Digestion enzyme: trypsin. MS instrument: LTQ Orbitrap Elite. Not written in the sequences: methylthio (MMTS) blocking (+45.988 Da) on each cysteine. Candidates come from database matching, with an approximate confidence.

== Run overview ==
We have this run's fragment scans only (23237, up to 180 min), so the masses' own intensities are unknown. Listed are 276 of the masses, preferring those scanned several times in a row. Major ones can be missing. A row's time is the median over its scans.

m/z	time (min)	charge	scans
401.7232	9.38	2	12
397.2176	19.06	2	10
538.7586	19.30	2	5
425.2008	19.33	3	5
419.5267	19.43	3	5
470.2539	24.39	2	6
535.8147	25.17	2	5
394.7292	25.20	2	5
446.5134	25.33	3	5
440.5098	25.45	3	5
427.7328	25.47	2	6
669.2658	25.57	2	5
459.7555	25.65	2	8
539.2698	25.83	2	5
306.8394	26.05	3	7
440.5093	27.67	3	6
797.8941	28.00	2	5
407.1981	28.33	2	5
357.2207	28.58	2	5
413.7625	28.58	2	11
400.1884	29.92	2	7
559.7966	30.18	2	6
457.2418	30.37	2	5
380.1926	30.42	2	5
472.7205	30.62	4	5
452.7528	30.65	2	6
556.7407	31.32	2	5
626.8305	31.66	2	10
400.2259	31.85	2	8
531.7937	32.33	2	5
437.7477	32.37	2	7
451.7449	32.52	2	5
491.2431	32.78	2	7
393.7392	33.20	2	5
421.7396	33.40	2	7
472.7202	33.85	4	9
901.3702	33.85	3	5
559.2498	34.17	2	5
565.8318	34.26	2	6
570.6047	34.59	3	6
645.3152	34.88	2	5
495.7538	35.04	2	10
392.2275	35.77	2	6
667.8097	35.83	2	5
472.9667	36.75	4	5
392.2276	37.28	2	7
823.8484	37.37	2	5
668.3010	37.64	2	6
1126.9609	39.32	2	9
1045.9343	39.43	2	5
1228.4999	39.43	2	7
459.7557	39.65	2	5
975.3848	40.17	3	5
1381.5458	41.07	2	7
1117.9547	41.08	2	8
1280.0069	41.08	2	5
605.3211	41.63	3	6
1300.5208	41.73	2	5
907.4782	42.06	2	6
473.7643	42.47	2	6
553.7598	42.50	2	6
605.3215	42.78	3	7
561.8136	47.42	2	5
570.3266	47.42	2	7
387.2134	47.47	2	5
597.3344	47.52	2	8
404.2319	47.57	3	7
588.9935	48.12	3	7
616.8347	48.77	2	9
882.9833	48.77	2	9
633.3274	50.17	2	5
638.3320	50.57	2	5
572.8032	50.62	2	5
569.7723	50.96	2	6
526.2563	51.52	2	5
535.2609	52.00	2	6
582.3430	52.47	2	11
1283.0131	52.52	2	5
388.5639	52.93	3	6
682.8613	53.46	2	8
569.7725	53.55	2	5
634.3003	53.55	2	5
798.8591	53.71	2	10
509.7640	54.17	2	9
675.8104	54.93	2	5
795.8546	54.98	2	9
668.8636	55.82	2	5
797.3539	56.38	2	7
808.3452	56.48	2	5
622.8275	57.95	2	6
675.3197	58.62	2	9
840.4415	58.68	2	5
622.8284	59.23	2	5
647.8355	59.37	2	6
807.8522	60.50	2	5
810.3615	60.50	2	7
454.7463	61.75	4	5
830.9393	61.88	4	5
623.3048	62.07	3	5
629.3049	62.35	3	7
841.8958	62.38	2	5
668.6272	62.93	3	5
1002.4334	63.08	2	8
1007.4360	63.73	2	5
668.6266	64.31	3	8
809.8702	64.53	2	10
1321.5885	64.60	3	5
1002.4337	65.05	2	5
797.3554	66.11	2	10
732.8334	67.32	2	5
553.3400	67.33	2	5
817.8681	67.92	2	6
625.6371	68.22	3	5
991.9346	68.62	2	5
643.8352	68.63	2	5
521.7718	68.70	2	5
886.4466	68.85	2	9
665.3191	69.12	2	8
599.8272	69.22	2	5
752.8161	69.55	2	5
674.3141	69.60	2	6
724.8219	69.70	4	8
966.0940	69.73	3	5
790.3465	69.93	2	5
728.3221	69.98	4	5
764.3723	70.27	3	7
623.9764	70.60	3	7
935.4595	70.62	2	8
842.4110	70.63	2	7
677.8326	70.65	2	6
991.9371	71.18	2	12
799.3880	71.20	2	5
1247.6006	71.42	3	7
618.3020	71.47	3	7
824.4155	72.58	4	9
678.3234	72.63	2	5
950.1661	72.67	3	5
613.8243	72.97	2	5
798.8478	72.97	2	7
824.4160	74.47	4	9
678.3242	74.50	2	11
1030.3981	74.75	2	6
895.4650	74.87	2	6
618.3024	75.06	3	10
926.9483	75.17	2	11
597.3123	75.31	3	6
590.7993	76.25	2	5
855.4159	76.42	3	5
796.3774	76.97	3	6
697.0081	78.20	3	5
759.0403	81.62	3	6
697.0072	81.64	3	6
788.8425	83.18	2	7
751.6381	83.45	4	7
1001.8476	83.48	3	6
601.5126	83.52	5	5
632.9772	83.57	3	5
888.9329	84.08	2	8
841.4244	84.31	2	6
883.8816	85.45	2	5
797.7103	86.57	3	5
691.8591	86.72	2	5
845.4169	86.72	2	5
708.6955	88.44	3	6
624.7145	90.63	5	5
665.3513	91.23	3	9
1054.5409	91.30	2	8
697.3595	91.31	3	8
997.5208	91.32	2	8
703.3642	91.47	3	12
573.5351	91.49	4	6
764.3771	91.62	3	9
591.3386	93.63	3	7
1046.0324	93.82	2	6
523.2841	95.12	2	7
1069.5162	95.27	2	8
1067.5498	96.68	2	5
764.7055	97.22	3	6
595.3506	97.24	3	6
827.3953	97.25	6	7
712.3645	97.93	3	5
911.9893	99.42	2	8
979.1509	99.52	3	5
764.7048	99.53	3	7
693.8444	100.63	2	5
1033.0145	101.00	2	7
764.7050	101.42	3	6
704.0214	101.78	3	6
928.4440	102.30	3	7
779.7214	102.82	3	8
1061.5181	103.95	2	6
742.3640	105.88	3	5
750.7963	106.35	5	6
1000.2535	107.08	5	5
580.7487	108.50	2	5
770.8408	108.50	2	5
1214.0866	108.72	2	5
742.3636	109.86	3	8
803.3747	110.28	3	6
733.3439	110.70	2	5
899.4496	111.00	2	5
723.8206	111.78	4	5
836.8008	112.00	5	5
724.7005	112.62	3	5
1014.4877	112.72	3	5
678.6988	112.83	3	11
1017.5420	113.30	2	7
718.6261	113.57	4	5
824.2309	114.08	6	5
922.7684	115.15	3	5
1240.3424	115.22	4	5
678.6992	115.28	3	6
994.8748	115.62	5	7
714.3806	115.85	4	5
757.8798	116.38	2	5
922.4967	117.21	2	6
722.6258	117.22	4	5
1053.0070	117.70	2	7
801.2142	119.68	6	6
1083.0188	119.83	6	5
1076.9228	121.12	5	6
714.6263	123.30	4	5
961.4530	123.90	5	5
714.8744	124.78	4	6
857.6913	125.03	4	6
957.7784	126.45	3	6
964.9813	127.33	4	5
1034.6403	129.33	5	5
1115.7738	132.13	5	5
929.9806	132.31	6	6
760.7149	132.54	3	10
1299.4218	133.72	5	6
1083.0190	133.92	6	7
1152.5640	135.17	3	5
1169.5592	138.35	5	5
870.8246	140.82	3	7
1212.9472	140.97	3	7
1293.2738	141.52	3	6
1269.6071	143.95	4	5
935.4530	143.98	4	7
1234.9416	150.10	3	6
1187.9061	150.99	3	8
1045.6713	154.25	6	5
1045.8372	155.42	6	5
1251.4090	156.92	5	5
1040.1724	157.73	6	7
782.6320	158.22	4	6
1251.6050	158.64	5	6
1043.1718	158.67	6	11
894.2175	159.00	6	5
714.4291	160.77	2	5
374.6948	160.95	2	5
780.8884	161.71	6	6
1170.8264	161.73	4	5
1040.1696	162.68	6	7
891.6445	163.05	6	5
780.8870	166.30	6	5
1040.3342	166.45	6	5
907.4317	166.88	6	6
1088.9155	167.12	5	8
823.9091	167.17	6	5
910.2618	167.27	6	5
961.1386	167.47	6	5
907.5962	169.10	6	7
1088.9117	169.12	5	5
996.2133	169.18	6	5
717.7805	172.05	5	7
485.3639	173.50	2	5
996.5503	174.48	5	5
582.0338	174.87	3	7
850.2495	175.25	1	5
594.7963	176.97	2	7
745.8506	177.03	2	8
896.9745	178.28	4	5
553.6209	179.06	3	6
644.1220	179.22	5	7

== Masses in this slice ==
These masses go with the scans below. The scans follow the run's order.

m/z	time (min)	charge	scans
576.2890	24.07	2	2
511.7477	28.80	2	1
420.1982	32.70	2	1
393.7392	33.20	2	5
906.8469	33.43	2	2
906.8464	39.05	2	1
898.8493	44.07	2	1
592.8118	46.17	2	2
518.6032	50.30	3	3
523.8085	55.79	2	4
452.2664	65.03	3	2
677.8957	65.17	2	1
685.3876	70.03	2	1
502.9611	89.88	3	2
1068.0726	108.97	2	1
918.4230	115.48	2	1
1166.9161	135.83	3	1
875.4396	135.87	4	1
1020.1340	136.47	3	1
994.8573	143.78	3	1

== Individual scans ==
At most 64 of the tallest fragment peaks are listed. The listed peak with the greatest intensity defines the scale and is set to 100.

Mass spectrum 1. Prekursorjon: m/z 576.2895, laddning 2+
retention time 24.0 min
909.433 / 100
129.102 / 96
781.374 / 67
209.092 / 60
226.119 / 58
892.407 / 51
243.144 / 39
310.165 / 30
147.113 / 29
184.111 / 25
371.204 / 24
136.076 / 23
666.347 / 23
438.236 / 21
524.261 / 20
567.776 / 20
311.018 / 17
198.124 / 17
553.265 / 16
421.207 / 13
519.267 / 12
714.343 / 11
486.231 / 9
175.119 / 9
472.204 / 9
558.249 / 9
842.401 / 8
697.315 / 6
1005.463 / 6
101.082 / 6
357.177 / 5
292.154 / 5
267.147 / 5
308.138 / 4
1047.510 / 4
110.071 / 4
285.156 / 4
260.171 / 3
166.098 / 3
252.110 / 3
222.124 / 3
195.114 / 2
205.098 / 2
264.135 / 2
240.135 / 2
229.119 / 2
Peptide: NKQDLDQYK [high]
Fragment matches: 909.433 y7, 129.102 y1-H2O, 781.374 y6, 226.119 b2-NH3, 892.407 y7-NH3, 243.144 b2, 147.113 y1, 371.204 b3, 136.076 imm. Y, 666.347 y5, 438.236 y3, 567.776 parent-NH3^2+, 553.265 y4, 421.207 y3-NH3, 519.267 y8^2+, 714.343 b6, 486.231 b4, 472.204 internal QDLD, 842.401 b7, 697.315 b6-NH3, 1005.463 b8, 357.177 internal QDL, 229.119 internal DL

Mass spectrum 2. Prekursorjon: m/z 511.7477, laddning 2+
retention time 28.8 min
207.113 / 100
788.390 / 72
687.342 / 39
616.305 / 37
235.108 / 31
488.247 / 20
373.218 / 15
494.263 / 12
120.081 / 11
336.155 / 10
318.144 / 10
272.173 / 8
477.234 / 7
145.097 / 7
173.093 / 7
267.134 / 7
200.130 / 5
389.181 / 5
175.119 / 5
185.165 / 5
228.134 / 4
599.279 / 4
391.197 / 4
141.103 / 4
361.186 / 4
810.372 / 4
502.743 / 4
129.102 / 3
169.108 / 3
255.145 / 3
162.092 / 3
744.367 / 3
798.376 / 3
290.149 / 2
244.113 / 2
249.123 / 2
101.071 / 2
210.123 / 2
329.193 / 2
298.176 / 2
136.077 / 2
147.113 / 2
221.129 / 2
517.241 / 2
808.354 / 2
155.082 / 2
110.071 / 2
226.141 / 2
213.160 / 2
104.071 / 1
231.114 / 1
Peptide: SFTAQDTPR [high]
Fragment matches: 207.113 a2, 788.390 y7, 687.342 y6, 616.305 y5, 235.108 b2, 488.247 y4, 373.218 y3, 120.081 imm. F, 336.155 b3, 318.144 b3-H2O, 272.173 y2, 145.097 internal TA-CO, 173.093 internal TA, 389.181 b4-H2O, 175.119 y1, 599.279 y5-NH3, 502.743 parent-H2O^2+, 255.145 y2-NH3, 249.123 internal FT, 101.071 imm. Q, 221.129 internal FT-CO, 517.241 b5-H2O, 155.082 internal TA-H2O, 231.114 internal FT-H2O

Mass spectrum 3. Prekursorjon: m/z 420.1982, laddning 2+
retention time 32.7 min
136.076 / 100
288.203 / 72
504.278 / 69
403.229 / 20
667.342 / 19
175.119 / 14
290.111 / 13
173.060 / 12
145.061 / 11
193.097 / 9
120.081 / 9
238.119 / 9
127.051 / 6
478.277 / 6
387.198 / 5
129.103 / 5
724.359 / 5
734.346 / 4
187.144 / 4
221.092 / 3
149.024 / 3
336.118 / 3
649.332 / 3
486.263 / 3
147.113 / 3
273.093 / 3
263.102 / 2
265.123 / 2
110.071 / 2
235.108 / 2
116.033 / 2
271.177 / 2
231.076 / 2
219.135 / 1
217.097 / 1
Peptide: DGYTDIR [fairly high]; DGYTDLR [very low]
Leucine and isoleucine cannot be told apart here.
Fragment matches, taking the likeliest candidate: 136.076 imm. Y, 288.203 y2, 504.278 y4, 403.229 y3, 667.342 y5, 175.119 y1, 145.061 a2, 193.097 internal GY-CO, 724.359 y6, 221.092 internal GY, 336.118 b3, 649.332 y5-H2O, 486.263 y4-H2O, 271.177 y2-NH3

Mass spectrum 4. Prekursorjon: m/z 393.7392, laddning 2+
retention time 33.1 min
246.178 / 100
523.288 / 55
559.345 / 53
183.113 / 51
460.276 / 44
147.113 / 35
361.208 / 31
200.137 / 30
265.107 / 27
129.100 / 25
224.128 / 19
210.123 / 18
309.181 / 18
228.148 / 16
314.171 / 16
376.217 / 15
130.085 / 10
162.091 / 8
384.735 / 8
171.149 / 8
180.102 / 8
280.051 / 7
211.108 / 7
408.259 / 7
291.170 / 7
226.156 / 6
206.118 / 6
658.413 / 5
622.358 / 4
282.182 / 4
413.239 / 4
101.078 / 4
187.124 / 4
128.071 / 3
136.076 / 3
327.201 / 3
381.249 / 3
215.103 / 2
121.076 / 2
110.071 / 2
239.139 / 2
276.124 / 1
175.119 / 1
Peptide: QVVVDVK [high]
Fragment matches: 246.178 y2, 523.288 b5-H2O, 559.345 y5, 460.276 y4, 147.113 y1, 361.208 y3, 200.137 a2, 129.100 y1-H2O, 210.123 b2-H2O, 314.171 internal VVD, 130.085 y1-NH3, 384.735 parent-H2O^2+, 211.108 b2-NH3, 408.259 b4-H2O, 658.413 y6, 622.358 b6-H2O, 413.239 internal VVVD, 327.201 b3, 215.103 internal VD

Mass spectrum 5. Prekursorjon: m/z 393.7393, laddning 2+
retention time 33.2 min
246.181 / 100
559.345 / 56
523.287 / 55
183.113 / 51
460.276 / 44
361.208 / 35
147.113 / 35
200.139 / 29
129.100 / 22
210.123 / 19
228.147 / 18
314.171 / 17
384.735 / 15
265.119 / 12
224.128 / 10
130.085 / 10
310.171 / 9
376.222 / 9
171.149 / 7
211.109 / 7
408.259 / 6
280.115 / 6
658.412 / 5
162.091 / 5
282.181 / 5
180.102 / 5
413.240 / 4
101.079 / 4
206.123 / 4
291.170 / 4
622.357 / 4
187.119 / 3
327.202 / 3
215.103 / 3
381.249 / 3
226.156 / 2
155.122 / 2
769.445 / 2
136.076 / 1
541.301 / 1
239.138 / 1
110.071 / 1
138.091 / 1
The same precursor as scan 4 and at about the same time. Recurring here: that scan's b3, y1, y2, y3, y4, y5 and y6.
Peptide: QVVVDVK [high]
Fragment matches: 246.181 y2, 559.345 y5, 523.287 b5-H2O, 460.276 y4, 361.208 y3, 147.113 y1, 200.139 a2, 210.123 b2-H2O, 314.171 internal VVD, 384.735 parent-H2O^2+, 130.085 y1-NH3, 211.109 b2-NH3, 408.259 b4-H2O, 658.412 y6, 413.240 internal VVVD, 622.357 b6-H2O, 327.202 b3, 215.103 internal VD, 541.301 b5

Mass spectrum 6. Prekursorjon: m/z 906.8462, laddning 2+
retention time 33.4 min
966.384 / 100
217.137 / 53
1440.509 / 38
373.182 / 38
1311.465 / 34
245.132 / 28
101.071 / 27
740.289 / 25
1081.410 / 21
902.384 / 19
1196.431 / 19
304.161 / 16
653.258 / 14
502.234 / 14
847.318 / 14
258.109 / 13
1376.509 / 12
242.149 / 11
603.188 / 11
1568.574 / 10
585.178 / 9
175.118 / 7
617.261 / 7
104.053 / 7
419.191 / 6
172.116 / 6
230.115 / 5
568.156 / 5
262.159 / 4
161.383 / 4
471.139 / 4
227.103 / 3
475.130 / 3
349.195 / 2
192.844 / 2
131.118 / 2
Peptide: MLQEDDDPESSM(ox)DER [high]
Fragment matches: 966.384 y8, 217.137 a2, 1440.509 y12, 1311.465 y11, 245.132 b2, 101.071 imm. Q, 740.289 y6, 1081.410 y9, 902.384 y8-CH4SO, 1196.431 y10, 304.161 y2, 653.258 y5, 502.234 b4, 847.318 b7, 258.109 internal QE, 1376.509 b12-H2O, 242.149 internal LQ, 1568.574 y13, 175.118 y1, 617.261 b5, 104.053 imm. M, 419.191 y3, 230.115 internal QE-CO, 227.103 internal PE, 475.130 internal EDDD

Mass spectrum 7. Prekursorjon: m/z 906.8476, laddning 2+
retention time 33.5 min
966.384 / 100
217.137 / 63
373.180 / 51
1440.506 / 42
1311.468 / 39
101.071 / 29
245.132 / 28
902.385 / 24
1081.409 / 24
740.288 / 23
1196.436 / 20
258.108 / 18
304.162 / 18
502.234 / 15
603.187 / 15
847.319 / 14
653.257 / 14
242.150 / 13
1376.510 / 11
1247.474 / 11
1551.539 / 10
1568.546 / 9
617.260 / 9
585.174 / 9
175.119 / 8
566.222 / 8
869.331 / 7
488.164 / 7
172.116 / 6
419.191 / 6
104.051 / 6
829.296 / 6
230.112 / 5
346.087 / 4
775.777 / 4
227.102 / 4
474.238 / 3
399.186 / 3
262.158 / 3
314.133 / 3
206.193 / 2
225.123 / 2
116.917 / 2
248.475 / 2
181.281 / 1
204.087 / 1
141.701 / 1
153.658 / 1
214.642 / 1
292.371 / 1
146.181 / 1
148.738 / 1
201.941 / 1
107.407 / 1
Same precursor as scan 6 and at about the same time. Shared peaks include that scan's y3, y5, y6, y8, y9, y10, y11 and y12.
Peptide: MLQEDDDPESSM(ox)DER [high]
Fragment matches: 966.384 y8, 217.137 a2, 1440.506 y12, 1311.468 y11, 101.071 imm. Q, 245.132 b2, 902.385 y8-CH4SO, 1081.409 y9, 740.288 y6, 1196.436 y10, 258.108 internal QE, 304.162 y2, 502.234 b4, 847.319 b7, 653.257 y5, 242.150 internal LQ, 1376.510 b12-H2O, 1247.474 b11, 1551.539 y13-NH3, 617.260 b5, 175.119 y1, 566.222 y4, 869.331 y7, 488.164 internal QEDD, 419.191 y3, 104.051 imm. M, 829.296 b7-H2O, 230.112 internal QE-CO, 346.087 internal DDD, 775.777 y13-H2O^2+, 227.102 internal PE, 474.238 a4, 314.133 internal PES

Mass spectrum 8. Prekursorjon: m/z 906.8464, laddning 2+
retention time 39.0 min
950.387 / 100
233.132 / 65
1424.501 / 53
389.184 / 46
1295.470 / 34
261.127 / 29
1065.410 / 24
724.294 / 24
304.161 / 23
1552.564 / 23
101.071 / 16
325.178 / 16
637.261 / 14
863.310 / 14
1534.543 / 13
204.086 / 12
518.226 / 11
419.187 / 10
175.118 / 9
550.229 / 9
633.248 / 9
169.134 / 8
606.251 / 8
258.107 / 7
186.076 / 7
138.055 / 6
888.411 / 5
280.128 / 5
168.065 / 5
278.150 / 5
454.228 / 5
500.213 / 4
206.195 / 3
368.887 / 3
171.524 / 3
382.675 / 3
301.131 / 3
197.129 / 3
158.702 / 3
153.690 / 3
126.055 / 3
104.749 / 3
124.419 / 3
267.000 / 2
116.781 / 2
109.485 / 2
The same precursor as scan 6, but 6 min later. A modification may sit on another residue here, which would move the fragments between the two sites. The peaks in common include that scan's y1, y2 and y3.
Peptide: M(ox)LQEDDDPESSMDER [high]
Fragment matches: 950.387 y8, 233.132 a2, 1424.501 y12, 389.184 b3, 1295.470 y11, 261.127 b2, 1065.410 y9, 724.294 y6, 304.161 y2, 1552.564 y13, 101.071 imm. Q, 637.261 y5, 863.310 b7, 1534.543 y13-H2O, 518.226 b4, 419.187 y3, 175.118 y1, 550.229 y4, 633.248 b5, 258.107 internal QE, 454.228 b4-CH4SO, 500.213 b4-H2O, 197.129 b2-CH4SO

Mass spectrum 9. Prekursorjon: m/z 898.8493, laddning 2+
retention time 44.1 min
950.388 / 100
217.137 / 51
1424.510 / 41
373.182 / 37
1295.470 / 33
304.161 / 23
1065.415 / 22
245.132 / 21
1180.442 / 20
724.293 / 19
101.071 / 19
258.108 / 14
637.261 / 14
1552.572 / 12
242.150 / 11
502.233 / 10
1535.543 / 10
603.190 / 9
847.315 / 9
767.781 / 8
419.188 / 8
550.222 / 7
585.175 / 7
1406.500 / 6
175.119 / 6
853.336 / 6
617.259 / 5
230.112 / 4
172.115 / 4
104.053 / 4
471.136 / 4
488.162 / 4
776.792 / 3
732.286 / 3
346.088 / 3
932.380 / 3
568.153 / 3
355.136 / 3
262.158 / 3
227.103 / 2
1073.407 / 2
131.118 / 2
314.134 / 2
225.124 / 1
Against scan 6, this peptide measures about 15.99 Da lighter. Recurring here: scan 6's b2, b4, b5, b7, y1, y2 and y3. Moved by the same mass: that scan's y5 to 637.261, y6 to 724.293, y8 to 950.388, y9 to 1065.415, y10 to 1180.442.
Peptide: MLQEDDDPESSMDER [high]
Fragment matches: 950.388 y8, 217.137 a2, 1424.510 y12, 1295.470 y11, 304.161 y2, 1065.415 y9, 245.132 b2, 1180.442 y10, 724.293 y6, 101.071 imm. Q, 258.108 internal QE, 637.261 y5, 1552.572 y13, 242.150 internal LQ, 502.233 b4, 1535.543 y13-NH3, 847.315 b7, 767.781 y13-H2O^2+, 419.188 y3, 1406.500 y12-H2O, 175.119 y1, 853.336 y7, 617.259 b5, 230.112 internal QE-CO, 104.053 imm. M, 488.162 internal QEDD, 776.792 y13^2+, 732.286 b6, 346.088 internal DDD, 932.380 y8-H2O, 227.103 internal PE, 1073.407 b9, 314.134 internal PES

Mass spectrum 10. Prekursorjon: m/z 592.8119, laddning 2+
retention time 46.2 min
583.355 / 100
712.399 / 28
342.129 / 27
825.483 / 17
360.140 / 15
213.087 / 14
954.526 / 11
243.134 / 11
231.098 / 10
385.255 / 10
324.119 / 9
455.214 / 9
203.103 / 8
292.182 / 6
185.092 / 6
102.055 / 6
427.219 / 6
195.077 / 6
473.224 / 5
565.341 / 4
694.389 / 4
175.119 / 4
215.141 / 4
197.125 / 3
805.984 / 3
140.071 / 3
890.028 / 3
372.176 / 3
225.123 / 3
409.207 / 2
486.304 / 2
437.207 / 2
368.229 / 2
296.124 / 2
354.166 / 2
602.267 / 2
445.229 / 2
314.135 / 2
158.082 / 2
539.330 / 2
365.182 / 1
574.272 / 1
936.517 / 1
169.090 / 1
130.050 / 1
Peptide: ETELEPTPIR [high]
Fragment matches: 583.355 y5, 712.399 y6, 342.129 b3-H2O, 825.483 y7, 360.140 b3, 213.087 b2-H2O, 954.526 y8, 243.134 internal EL, 231.098 b2, 385.255 y3, 455.214 b4-H2O, 203.103 a2, 292.182 y5^2+, 102.055 a1, 473.224 b4, 565.341 y5-H2O, 694.389 y6-H2O, 175.119 y1, 215.141 internal EL-CO, 372.176 internal ELE, 225.123 internal EL-H2O, 486.304 y4, 368.229 y3-NH3, 354.166 internal ELE-H2O, 602.267 b5, 445.229 a4, 574.272 a5, 936.517 y8-H2O

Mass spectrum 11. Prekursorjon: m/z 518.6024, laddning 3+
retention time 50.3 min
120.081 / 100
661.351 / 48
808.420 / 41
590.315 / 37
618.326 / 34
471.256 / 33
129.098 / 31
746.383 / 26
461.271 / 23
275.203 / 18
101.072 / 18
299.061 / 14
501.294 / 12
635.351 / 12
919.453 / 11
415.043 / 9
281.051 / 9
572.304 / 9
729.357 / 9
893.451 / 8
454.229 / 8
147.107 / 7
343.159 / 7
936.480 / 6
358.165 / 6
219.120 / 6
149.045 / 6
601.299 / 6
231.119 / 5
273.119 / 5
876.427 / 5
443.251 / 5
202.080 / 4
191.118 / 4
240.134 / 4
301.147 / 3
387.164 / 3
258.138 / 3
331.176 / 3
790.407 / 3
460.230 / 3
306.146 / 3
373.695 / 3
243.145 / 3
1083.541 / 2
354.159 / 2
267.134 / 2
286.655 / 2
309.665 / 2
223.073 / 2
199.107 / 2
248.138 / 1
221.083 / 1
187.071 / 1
Peptide: KNDLFQFAEGEKK [high]
Fragment matches: 120.081 imm. F, 661.351 y6, 808.420 y7, 590.315 y5, 618.326 b5, 471.256 b4, 746.383 b6, 461.271 y4, 275.203 y2, 101.072 imm. Q, 919.453 y8-NH3, 572.304 y5-H2O, 729.357 b6-NH3, 893.451 b7, 454.229 b4-NH3, 343.159 internal NDL, 936.480 y8, 601.299 b5-NH3, 876.427 b7-NH3, 331.176 y6^2+, 790.407 y7-H2O, 460.230 y8-NH3^2+, 373.695 b6^2+, 243.145 b2, 1083.541 y9, 286.655 y5-H2O^2+, 309.665 b5^2+, 187.071 internal EG

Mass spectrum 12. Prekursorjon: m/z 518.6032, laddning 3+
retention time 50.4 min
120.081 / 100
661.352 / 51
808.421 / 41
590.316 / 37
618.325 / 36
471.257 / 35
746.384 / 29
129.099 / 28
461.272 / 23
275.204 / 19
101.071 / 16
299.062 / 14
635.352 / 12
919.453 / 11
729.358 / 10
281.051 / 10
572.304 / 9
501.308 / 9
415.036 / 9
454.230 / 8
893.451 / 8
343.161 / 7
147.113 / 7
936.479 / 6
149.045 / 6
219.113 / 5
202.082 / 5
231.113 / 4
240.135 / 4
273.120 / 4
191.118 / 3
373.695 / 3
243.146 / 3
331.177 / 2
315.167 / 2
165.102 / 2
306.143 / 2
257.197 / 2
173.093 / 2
The same precursor as scan 11 and at about the same time. The peaks in common include that scan's b6^2+, b7, y4, y5, y6, y6^2+, y7 and y8.
Peptide: KNDLFQFAEGEKK [high]
Fragment matches: 120.081 imm. F, 661.352 y6, 808.421 y7, 590.316 y5, 618.325 b5, 471.257 b4, 746.384 b6, 461.272 y4, 101.071 imm. Q, 919.453 y8-NH3, 729.358 b6-NH3, 572.304 y5-H2O, 454.230 b4-NH3, 893.451 b7, 343.161 internal NDL, 147.113 y1, 936.479 y8, 219.113 internal FA, 191.118 internal FA-CO, 373.695 b6^2+, 243.146 b2, 331.177 y6^2+, 315.167 internal GEK, 257.197 y2-H2O

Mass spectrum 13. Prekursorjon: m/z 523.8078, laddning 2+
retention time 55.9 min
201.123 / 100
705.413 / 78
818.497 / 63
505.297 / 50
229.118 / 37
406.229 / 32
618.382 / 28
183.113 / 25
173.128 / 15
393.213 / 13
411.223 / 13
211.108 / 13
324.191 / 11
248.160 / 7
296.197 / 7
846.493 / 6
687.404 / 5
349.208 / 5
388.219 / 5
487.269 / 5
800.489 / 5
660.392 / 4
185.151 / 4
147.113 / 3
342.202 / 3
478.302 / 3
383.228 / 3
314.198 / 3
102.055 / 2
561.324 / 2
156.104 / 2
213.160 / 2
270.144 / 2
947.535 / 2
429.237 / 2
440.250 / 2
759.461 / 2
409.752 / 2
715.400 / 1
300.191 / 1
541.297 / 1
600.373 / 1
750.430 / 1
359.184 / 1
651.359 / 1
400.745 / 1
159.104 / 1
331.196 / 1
Peptide: EVLSIVGTTK [high]
Fragment matches: 201.123 a2, 705.413 y7, 818.497 y8, 505.297 y5, 229.118 b2, 406.229 y4, 618.382 y6, 411.223 b4-H2O, 211.108 b2-H2O, 324.191 b3-H2O, 248.160 y2, 687.404 y7-H2O, 349.208 y3, 388.219 y4-H2O, 800.489 y8-H2O, 147.113 y1, 342.202 b3, 102.055 a1, 213.160 internal VL, 429.237 b4, 409.752 y8^2+, 300.191 internal VLS, 600.373 y6-H2O, 400.745 y8-H2O^2+, 331.196 y3-H2O

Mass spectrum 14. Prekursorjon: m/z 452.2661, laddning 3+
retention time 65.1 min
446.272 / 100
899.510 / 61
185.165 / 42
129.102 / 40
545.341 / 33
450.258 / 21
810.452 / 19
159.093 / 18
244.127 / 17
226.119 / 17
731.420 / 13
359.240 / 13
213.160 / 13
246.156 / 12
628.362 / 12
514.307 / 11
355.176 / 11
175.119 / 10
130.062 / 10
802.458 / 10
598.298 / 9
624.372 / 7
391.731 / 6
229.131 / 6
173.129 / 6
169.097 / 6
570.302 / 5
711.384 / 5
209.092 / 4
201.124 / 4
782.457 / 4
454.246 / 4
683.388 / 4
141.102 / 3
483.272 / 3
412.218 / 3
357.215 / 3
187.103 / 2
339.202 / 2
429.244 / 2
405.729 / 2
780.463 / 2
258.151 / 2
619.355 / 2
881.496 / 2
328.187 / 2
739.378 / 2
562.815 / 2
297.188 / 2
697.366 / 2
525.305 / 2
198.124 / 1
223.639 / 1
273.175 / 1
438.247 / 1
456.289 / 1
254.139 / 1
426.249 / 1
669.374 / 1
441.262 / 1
Peptide: VLDKPAWVSIAR [high]
Fragment matches: 446.272 y4, 899.510 y8, 185.165 a2, 545.341 y5, 450.258 y8^2+, 810.452 b7, 159.093 imm. W, 244.127 internal DK, 731.420 y6, 359.240 y3, 213.160 b2, 246.156 y2, 628.362 y11^2+, 514.307 y9^2+, 355.176 internal PAW, 175.119 y1, 802.458 y7, 624.372 b6, 229.131 y2-NH3, 173.129 internal SI-CO, 169.097 internal PA, 201.124 internal SI, 782.457 a7, 454.246 internal PAWV, 141.102 internal PA-CO, 483.272 internal KPAW, 412.218 internal DKPA, 357.215 internal LDK, 429.244 y4-NH3, 405.729 b7^2+, 619.355 y11-H2O^2+, 881.496 y8-H2O, 328.187 b3, 562.815 y10-H2O^2+, 223.639 y4^2+, 273.175 y5^2+

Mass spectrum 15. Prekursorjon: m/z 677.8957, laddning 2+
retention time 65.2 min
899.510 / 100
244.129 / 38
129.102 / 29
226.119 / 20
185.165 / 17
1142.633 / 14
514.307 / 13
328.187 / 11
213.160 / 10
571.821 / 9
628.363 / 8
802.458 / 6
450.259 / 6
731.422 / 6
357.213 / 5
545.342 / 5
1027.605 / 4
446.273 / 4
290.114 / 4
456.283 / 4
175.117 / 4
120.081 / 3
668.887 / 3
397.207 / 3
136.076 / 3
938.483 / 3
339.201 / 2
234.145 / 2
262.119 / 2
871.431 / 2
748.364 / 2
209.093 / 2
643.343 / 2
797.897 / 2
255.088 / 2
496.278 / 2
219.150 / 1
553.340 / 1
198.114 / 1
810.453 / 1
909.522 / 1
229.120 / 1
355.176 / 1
Same neutral mass as scan 14, in a different charge state and at about the same time. The peaks in common include that scan's y4, y5, y6, y7, y8, y8^2+, y9^2+ and y11^2+.
Peptide: VLDKPAWVSIAR [high]
Fragment matches: 899.510 y8, 244.129 internal DK, 185.165 a2, 1142.633 y10, 514.307 y9^2+, 328.187 b3, 213.160 b2, 571.821 y10^2+, 628.363 y11^2+, 802.458 y7, 450.259 y8^2+, 731.422 y6, 357.213 y6-H2O^2+, 545.342 y5, 1027.605 y9, 446.273 y4, 456.283 b4, 175.117 y1, 668.887 parent-H2O^2+, 553.340 b5, 810.453 b7, 909.522 b8, 229.120 internal LD, 355.176 internal PAW

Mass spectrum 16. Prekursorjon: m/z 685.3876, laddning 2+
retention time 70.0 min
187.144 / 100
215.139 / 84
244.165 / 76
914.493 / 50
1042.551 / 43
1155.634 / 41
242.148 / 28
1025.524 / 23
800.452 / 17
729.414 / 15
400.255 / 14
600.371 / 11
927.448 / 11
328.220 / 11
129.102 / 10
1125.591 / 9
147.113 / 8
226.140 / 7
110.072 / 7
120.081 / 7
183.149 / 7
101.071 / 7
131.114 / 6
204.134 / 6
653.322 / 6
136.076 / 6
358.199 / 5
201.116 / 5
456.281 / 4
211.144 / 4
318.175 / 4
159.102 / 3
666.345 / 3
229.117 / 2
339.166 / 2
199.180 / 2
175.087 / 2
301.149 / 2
Peptide: TIIQNAESIGVPK [high]
Fragment matches: 187.144 a2, 215.139 b2, 244.165 y2, 914.493 y9, 1042.551 y10, 1155.634 y11, 242.148 internal IQ, 1025.524 y10-NH3, 800.452 y8, 729.414 y7, 400.255 y4, 600.371 y6, 328.220 b3, 129.102 y1-H2O, 147.113 y1, 101.071 imm. Q, 456.281 b4

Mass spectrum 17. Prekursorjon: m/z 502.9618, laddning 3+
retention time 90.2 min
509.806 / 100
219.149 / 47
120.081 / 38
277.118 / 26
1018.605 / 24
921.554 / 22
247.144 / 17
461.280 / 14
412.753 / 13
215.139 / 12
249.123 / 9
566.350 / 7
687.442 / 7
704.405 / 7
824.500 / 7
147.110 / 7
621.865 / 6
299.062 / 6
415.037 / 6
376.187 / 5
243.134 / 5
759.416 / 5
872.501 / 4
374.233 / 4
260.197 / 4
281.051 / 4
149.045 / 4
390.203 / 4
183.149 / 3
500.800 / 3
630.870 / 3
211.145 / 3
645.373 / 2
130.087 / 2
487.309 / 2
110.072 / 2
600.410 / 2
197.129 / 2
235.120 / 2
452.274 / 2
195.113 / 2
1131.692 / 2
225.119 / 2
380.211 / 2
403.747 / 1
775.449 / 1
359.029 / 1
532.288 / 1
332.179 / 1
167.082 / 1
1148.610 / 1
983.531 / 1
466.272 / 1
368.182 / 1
Peptide: VFELPPHSLINLK [high]
Fragment matches: 509.806 y9^2+, 219.149 a2, 120.081 imm. F, 277.118 internal FE, 1018.605 y9, 921.554 y8, 247.144 b2, 461.280 y8^2+, 412.753 y7^2+, 215.139 internal EL-CO, 249.123 internal FE-CO, 566.350 y10^2+, 687.442 y6, 704.405 y12^2+, 824.500 y7, 147.110 y1, 621.865 y11-H2O^2+, 376.187 b3, 243.134 internal EL, 260.197 y2, 390.203 internal FEL, 183.149 internal LP-CO, 500.800 y9-H2O^2+, 630.870 y11^2+, 211.145 internal LP, 645.373 internal PPHSLI, 130.087 y1-NH3, 110.072 imm. H, 600.410 y5, 235.120 internal PH, 452.274 y8-H2O^2+, 195.113 internal PP, 1131.692 y10, 403.747 y7-H2O^2+, 532.288 internal PPHSL

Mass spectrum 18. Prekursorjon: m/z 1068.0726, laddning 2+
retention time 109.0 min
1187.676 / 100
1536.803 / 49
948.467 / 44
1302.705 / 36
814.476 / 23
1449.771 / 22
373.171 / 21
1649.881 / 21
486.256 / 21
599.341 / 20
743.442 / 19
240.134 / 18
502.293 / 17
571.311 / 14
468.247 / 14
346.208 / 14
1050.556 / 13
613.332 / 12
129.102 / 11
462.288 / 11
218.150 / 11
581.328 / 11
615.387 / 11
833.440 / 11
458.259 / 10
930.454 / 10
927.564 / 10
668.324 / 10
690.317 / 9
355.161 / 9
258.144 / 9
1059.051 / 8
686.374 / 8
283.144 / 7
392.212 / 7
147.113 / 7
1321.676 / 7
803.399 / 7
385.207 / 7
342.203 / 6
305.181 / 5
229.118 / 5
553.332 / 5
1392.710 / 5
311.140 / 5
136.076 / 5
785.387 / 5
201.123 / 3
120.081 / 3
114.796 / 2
Peptide: EKDILSFDPYIAGALGVQAK [high]
Fragment matches: 1187.676 y12, 1536.803 y15, 948.467 b8, 1302.705 y13, 814.476 y9, 1449.771 y14, 373.171 b3, 1649.881 y16, 486.256 b4, 599.341 b5, 743.442 y8, 240.134 b2-H2O, 502.293 y5, 468.247 b4-H2O, 346.208 y3, 129.102 y1-H2O, 218.150 y2, 581.328 b5-H2O, 615.387 y6, 833.440 b7, 458.259 a4, 930.454 b8-H2O, 927.564 y10, 355.161 b3-H2O, 258.144 b2, 686.374 b6, 147.113 y1, 1321.676 b11, 342.203 internal DIL, 229.118 internal DI, 1392.710 b12, 136.076 imm. Y, 201.123 y2-NH3, 120.081 imm. F

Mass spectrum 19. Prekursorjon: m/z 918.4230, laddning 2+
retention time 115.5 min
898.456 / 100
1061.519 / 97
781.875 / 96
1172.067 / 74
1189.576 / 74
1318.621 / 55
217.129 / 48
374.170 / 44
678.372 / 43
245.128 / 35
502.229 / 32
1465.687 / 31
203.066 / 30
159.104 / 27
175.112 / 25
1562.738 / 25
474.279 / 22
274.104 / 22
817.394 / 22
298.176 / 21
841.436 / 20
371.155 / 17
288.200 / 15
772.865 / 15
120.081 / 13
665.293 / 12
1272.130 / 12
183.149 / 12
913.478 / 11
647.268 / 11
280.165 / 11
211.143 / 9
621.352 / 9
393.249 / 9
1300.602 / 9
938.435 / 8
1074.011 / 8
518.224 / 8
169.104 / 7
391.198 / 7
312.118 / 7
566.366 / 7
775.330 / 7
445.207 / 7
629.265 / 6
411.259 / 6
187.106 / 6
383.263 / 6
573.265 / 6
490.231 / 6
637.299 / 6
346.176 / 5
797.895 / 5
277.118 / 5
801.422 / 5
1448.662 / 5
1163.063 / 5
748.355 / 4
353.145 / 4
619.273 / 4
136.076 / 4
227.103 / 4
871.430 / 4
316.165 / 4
Peptide: SDAPFEQYGYGFWLR [high]
Fragment matches: 898.456 y7, 1061.519 y8, 781.875 y12^2+, 1189.576 y9, 1318.621 y10, 374.170 internal PFE, 678.372 y5, 245.128 internal PF, 502.229 internal PFEQ, 1465.687 y11, 203.066 b2, 1562.738 y12, 474.279 y3, 274.104 b3, 817.394 y13^2+, 841.436 y6, 371.155 b4, 288.200 y2, 772.865 y12-H2O^2+, 120.081 imm. F, 665.293 internal PFEQY, 647.268 b6, 621.352 y4, 1300.602 y10-H2O, 518.224 b5, 775.330 b7, 445.207 internal APFE, 490.231 a5, 277.118 internal FE, 1448.662 y11-NH3, 353.145 b4-H2O, 619.273 a6, 136.076 imm. Y, 316.165 internal APF

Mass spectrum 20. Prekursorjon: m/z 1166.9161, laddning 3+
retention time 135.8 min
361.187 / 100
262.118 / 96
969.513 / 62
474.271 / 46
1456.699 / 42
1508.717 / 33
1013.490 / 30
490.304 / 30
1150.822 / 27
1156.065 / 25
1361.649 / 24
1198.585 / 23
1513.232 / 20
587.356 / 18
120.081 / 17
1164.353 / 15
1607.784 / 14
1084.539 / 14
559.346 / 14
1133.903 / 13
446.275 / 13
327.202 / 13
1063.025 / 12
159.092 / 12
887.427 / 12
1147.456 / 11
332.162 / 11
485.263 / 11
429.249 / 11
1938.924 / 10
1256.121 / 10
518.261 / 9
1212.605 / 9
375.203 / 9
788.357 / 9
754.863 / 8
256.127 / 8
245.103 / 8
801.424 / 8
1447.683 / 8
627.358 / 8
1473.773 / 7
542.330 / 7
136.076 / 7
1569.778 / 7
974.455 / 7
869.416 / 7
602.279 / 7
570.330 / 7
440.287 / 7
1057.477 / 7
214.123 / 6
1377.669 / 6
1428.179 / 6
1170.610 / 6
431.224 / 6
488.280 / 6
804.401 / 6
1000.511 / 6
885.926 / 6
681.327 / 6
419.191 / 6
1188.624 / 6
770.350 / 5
Peptide: FNVLLGTDQSLWVSPAYVFYNDPASSHPFVK [high]
Fragment matches: 361.187 b3, 262.118 b2, 969.513 y9, 474.271 b4, 1456.699 y26^2+, 1508.717 y13, 1013.490 y18^2+, 490.304 y4, 1156.065 y20^2+, 1361.649 y12, 1198.585 y11, 1513.232 y27^2+, 587.356 b5, 120.081 imm. F, 1607.784 y14, 1084.539 y10, 446.275 a4, 327.202 internal NVL, 1063.025 y19^2+, 159.092 imm. W, 332.162 internal PAY, 485.263 y9^2+, 1938.924 y17, 1256.121 y22^2+, 1212.605 y21^2+, 754.863 y13^2+, 256.127 internal SPA, 801.424 y7, 1447.683 y26-H2O^2+, 627.358 y5, 1473.773 b13, 136.076 imm. Y, 1569.778 y28^2+, 570.330 b5-NH3, 440.287 internal NVLL, 1377.669 y24^2+, 1428.179 y25^2+, 1170.610 b11-H2O, 804.401 y14^2+, 885.926 y15^2+, 681.327 y12^2+, 419.191 internal SPAY, 1188.624 b11

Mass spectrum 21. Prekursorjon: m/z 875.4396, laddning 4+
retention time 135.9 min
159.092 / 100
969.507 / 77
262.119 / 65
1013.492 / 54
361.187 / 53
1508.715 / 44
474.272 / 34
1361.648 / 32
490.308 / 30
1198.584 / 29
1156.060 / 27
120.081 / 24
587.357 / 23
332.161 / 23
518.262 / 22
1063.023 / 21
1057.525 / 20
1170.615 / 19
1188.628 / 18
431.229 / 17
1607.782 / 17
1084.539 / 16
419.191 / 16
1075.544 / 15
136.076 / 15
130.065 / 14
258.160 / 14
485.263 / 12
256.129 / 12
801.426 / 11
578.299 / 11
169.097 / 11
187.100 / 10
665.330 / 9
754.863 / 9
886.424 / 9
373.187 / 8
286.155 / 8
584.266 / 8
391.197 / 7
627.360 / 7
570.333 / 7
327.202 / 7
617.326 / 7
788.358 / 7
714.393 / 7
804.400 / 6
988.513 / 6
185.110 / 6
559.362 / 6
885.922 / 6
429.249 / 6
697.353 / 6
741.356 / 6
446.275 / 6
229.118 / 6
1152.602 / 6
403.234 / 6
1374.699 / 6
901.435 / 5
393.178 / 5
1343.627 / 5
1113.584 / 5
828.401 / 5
Same neutral mass as scan 20, at another charge and at about the same time. The peaks in common include that scan's y13, y13^2+, y14, y14^2+, y15^2+, y18^2+, y19^2+ and y20^2+.
Peptide: FNVLLGTDQSLWVSPAYVFYNDPASSHPFVK [high]
Fragment matches: 159.092 imm. W, 969.507 y9, 262.119 b2, 1013.492 y18^2+, 361.187 b3, 1508.715 y13, 474.272 b4, 1361.648 y12, 490.308 y4, 1198.584 y11, 1156.060 y20^2+, 120.081 imm. F, 587.357 b5, 332.161 internal PAY, 1063.023 y19^2+, 1057.525 b10-H2O, 1170.615 b11-H2O, 1188.628 b11, 431.229 internal PAYV, 1607.782 y14, 1084.539 y10, 419.191 internal SPAY, 1075.544 b10, 136.076 imm. Y, 258.160 internal WV-CO, 485.263 y9^2+, 256.129 internal SPA, 801.426 y7, 578.299 internal PAYVF, 169.097 internal PA, 754.863 y13^2+, 886.424 y15^2+ isotope, 373.187 internal WVS, 286.155 internal WV, 627.360 y5, 570.333 b5-NH3, 327.202 internal NVL, 714.393 y6, 804.400 y14^2+, 988.513 b9, 559.362 a5, 885.922 y15^2+, 741.356 internal PAYVFY, 446.275 a4, 1374.699 b12, 1343.627 y12-H2O

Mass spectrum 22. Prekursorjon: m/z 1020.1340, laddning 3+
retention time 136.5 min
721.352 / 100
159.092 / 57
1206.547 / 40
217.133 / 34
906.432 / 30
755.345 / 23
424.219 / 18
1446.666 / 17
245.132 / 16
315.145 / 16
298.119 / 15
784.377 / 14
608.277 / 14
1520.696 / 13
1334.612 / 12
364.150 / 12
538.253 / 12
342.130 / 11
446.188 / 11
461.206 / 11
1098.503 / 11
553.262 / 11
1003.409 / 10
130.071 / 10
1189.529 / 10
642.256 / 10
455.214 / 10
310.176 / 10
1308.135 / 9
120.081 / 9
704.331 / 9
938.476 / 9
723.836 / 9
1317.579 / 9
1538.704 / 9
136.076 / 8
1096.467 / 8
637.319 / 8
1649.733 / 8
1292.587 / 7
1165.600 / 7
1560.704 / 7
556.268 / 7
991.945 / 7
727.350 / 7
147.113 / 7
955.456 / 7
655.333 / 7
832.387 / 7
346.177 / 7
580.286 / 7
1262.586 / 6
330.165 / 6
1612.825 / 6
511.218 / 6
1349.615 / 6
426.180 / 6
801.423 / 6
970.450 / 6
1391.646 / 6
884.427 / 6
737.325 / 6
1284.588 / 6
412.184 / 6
Peptide: MITDFFPEDITVEWQWNGQPAENYK [high]
Fragment matches: 721.352 y6, 159.092 imm. W, 1206.547 y10, 906.432 y8, 755.345 b6, 424.219 y3, 245.132 b2, 315.145 internal WQ, 608.277 b5, 1520.696 y12, 1334.612 y11, 364.150 internal TDF, 342.130 internal PED, 461.206 b4, 553.262 y4, 1189.529 y10-NH3, 455.214 internal PEDI, 310.176 y2, 120.081 imm. F, 704.331 y6-NH3, 1317.579 y11-NH3, 1538.704 b13, 136.076 imm. Y, 1096.467 b9, 1649.733 y13, 1292.587 b11-H2O, 727.350 a6, 147.113 y1, 655.333 internal PEDITV, 832.387 y7-NH3, 346.177 b3, 330.165 internal ITD, 511.218 internal TDFF, 1391.646 b12-H2O, 412.184 internal PAEN

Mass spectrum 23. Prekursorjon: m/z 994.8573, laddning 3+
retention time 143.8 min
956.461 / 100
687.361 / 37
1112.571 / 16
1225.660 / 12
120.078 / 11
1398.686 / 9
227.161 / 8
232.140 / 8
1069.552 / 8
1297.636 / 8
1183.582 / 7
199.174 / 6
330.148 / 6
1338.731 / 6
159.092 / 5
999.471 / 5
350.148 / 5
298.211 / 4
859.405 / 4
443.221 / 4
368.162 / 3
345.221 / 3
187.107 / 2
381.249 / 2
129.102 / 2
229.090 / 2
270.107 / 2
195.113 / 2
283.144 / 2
Peptide: LLATWQEQAAILFVTNNLPGDPNMLGR [high]
Fragment matches: 956.461 y9, 687.361 y6, 1112.571 b10, 1225.660 b11, 1398.686 y13, 232.140 y2, 1069.552 y10, 1297.636 y12, 1183.582 y11, 1338.731 b12, 159.092 imm. W, 298.211 b3, 859.405 y8, 443.221 internal TNNL, 345.221 y3, 381.249 b4-H2O, 270.107 internal PGD

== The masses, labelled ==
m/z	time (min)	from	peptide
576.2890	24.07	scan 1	NKQDLDQYK
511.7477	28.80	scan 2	SFTAQDTPR
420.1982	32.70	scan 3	DGYTDIR
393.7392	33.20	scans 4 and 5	QVVVDVK
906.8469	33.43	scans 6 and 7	MLQEDDDPESSM(ox)DER
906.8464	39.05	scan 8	M(ox)LQEDDDPESSMDER
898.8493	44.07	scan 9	MLQEDDDPESSMDER
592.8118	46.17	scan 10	ETELEPTPIR
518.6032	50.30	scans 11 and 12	KNDLFQFAEGEKK
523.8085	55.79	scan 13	EVLSIVGTTK
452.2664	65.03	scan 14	VLDKPAWVSIAR
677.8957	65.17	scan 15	VLDKPAWVSIAR
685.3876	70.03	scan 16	TIIQNAESIGVPK
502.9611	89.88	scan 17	VFELPPHSLINLK
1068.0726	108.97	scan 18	EKDILSFDPYIAGALGVQAK
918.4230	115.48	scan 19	SDAPFEQYGYGFWLR
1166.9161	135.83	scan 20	FNVLLGTDQSLWVSPAYVFYNDPASSHPFVK
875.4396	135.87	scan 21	FNVLLGTDQSLWVSPAYVFYNDPASSHPFVK
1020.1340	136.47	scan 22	MITDFFPEDITVEWQWNGQPAENYK
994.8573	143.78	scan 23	LLATWQEQAAILFVTNNLPGDPNMLGR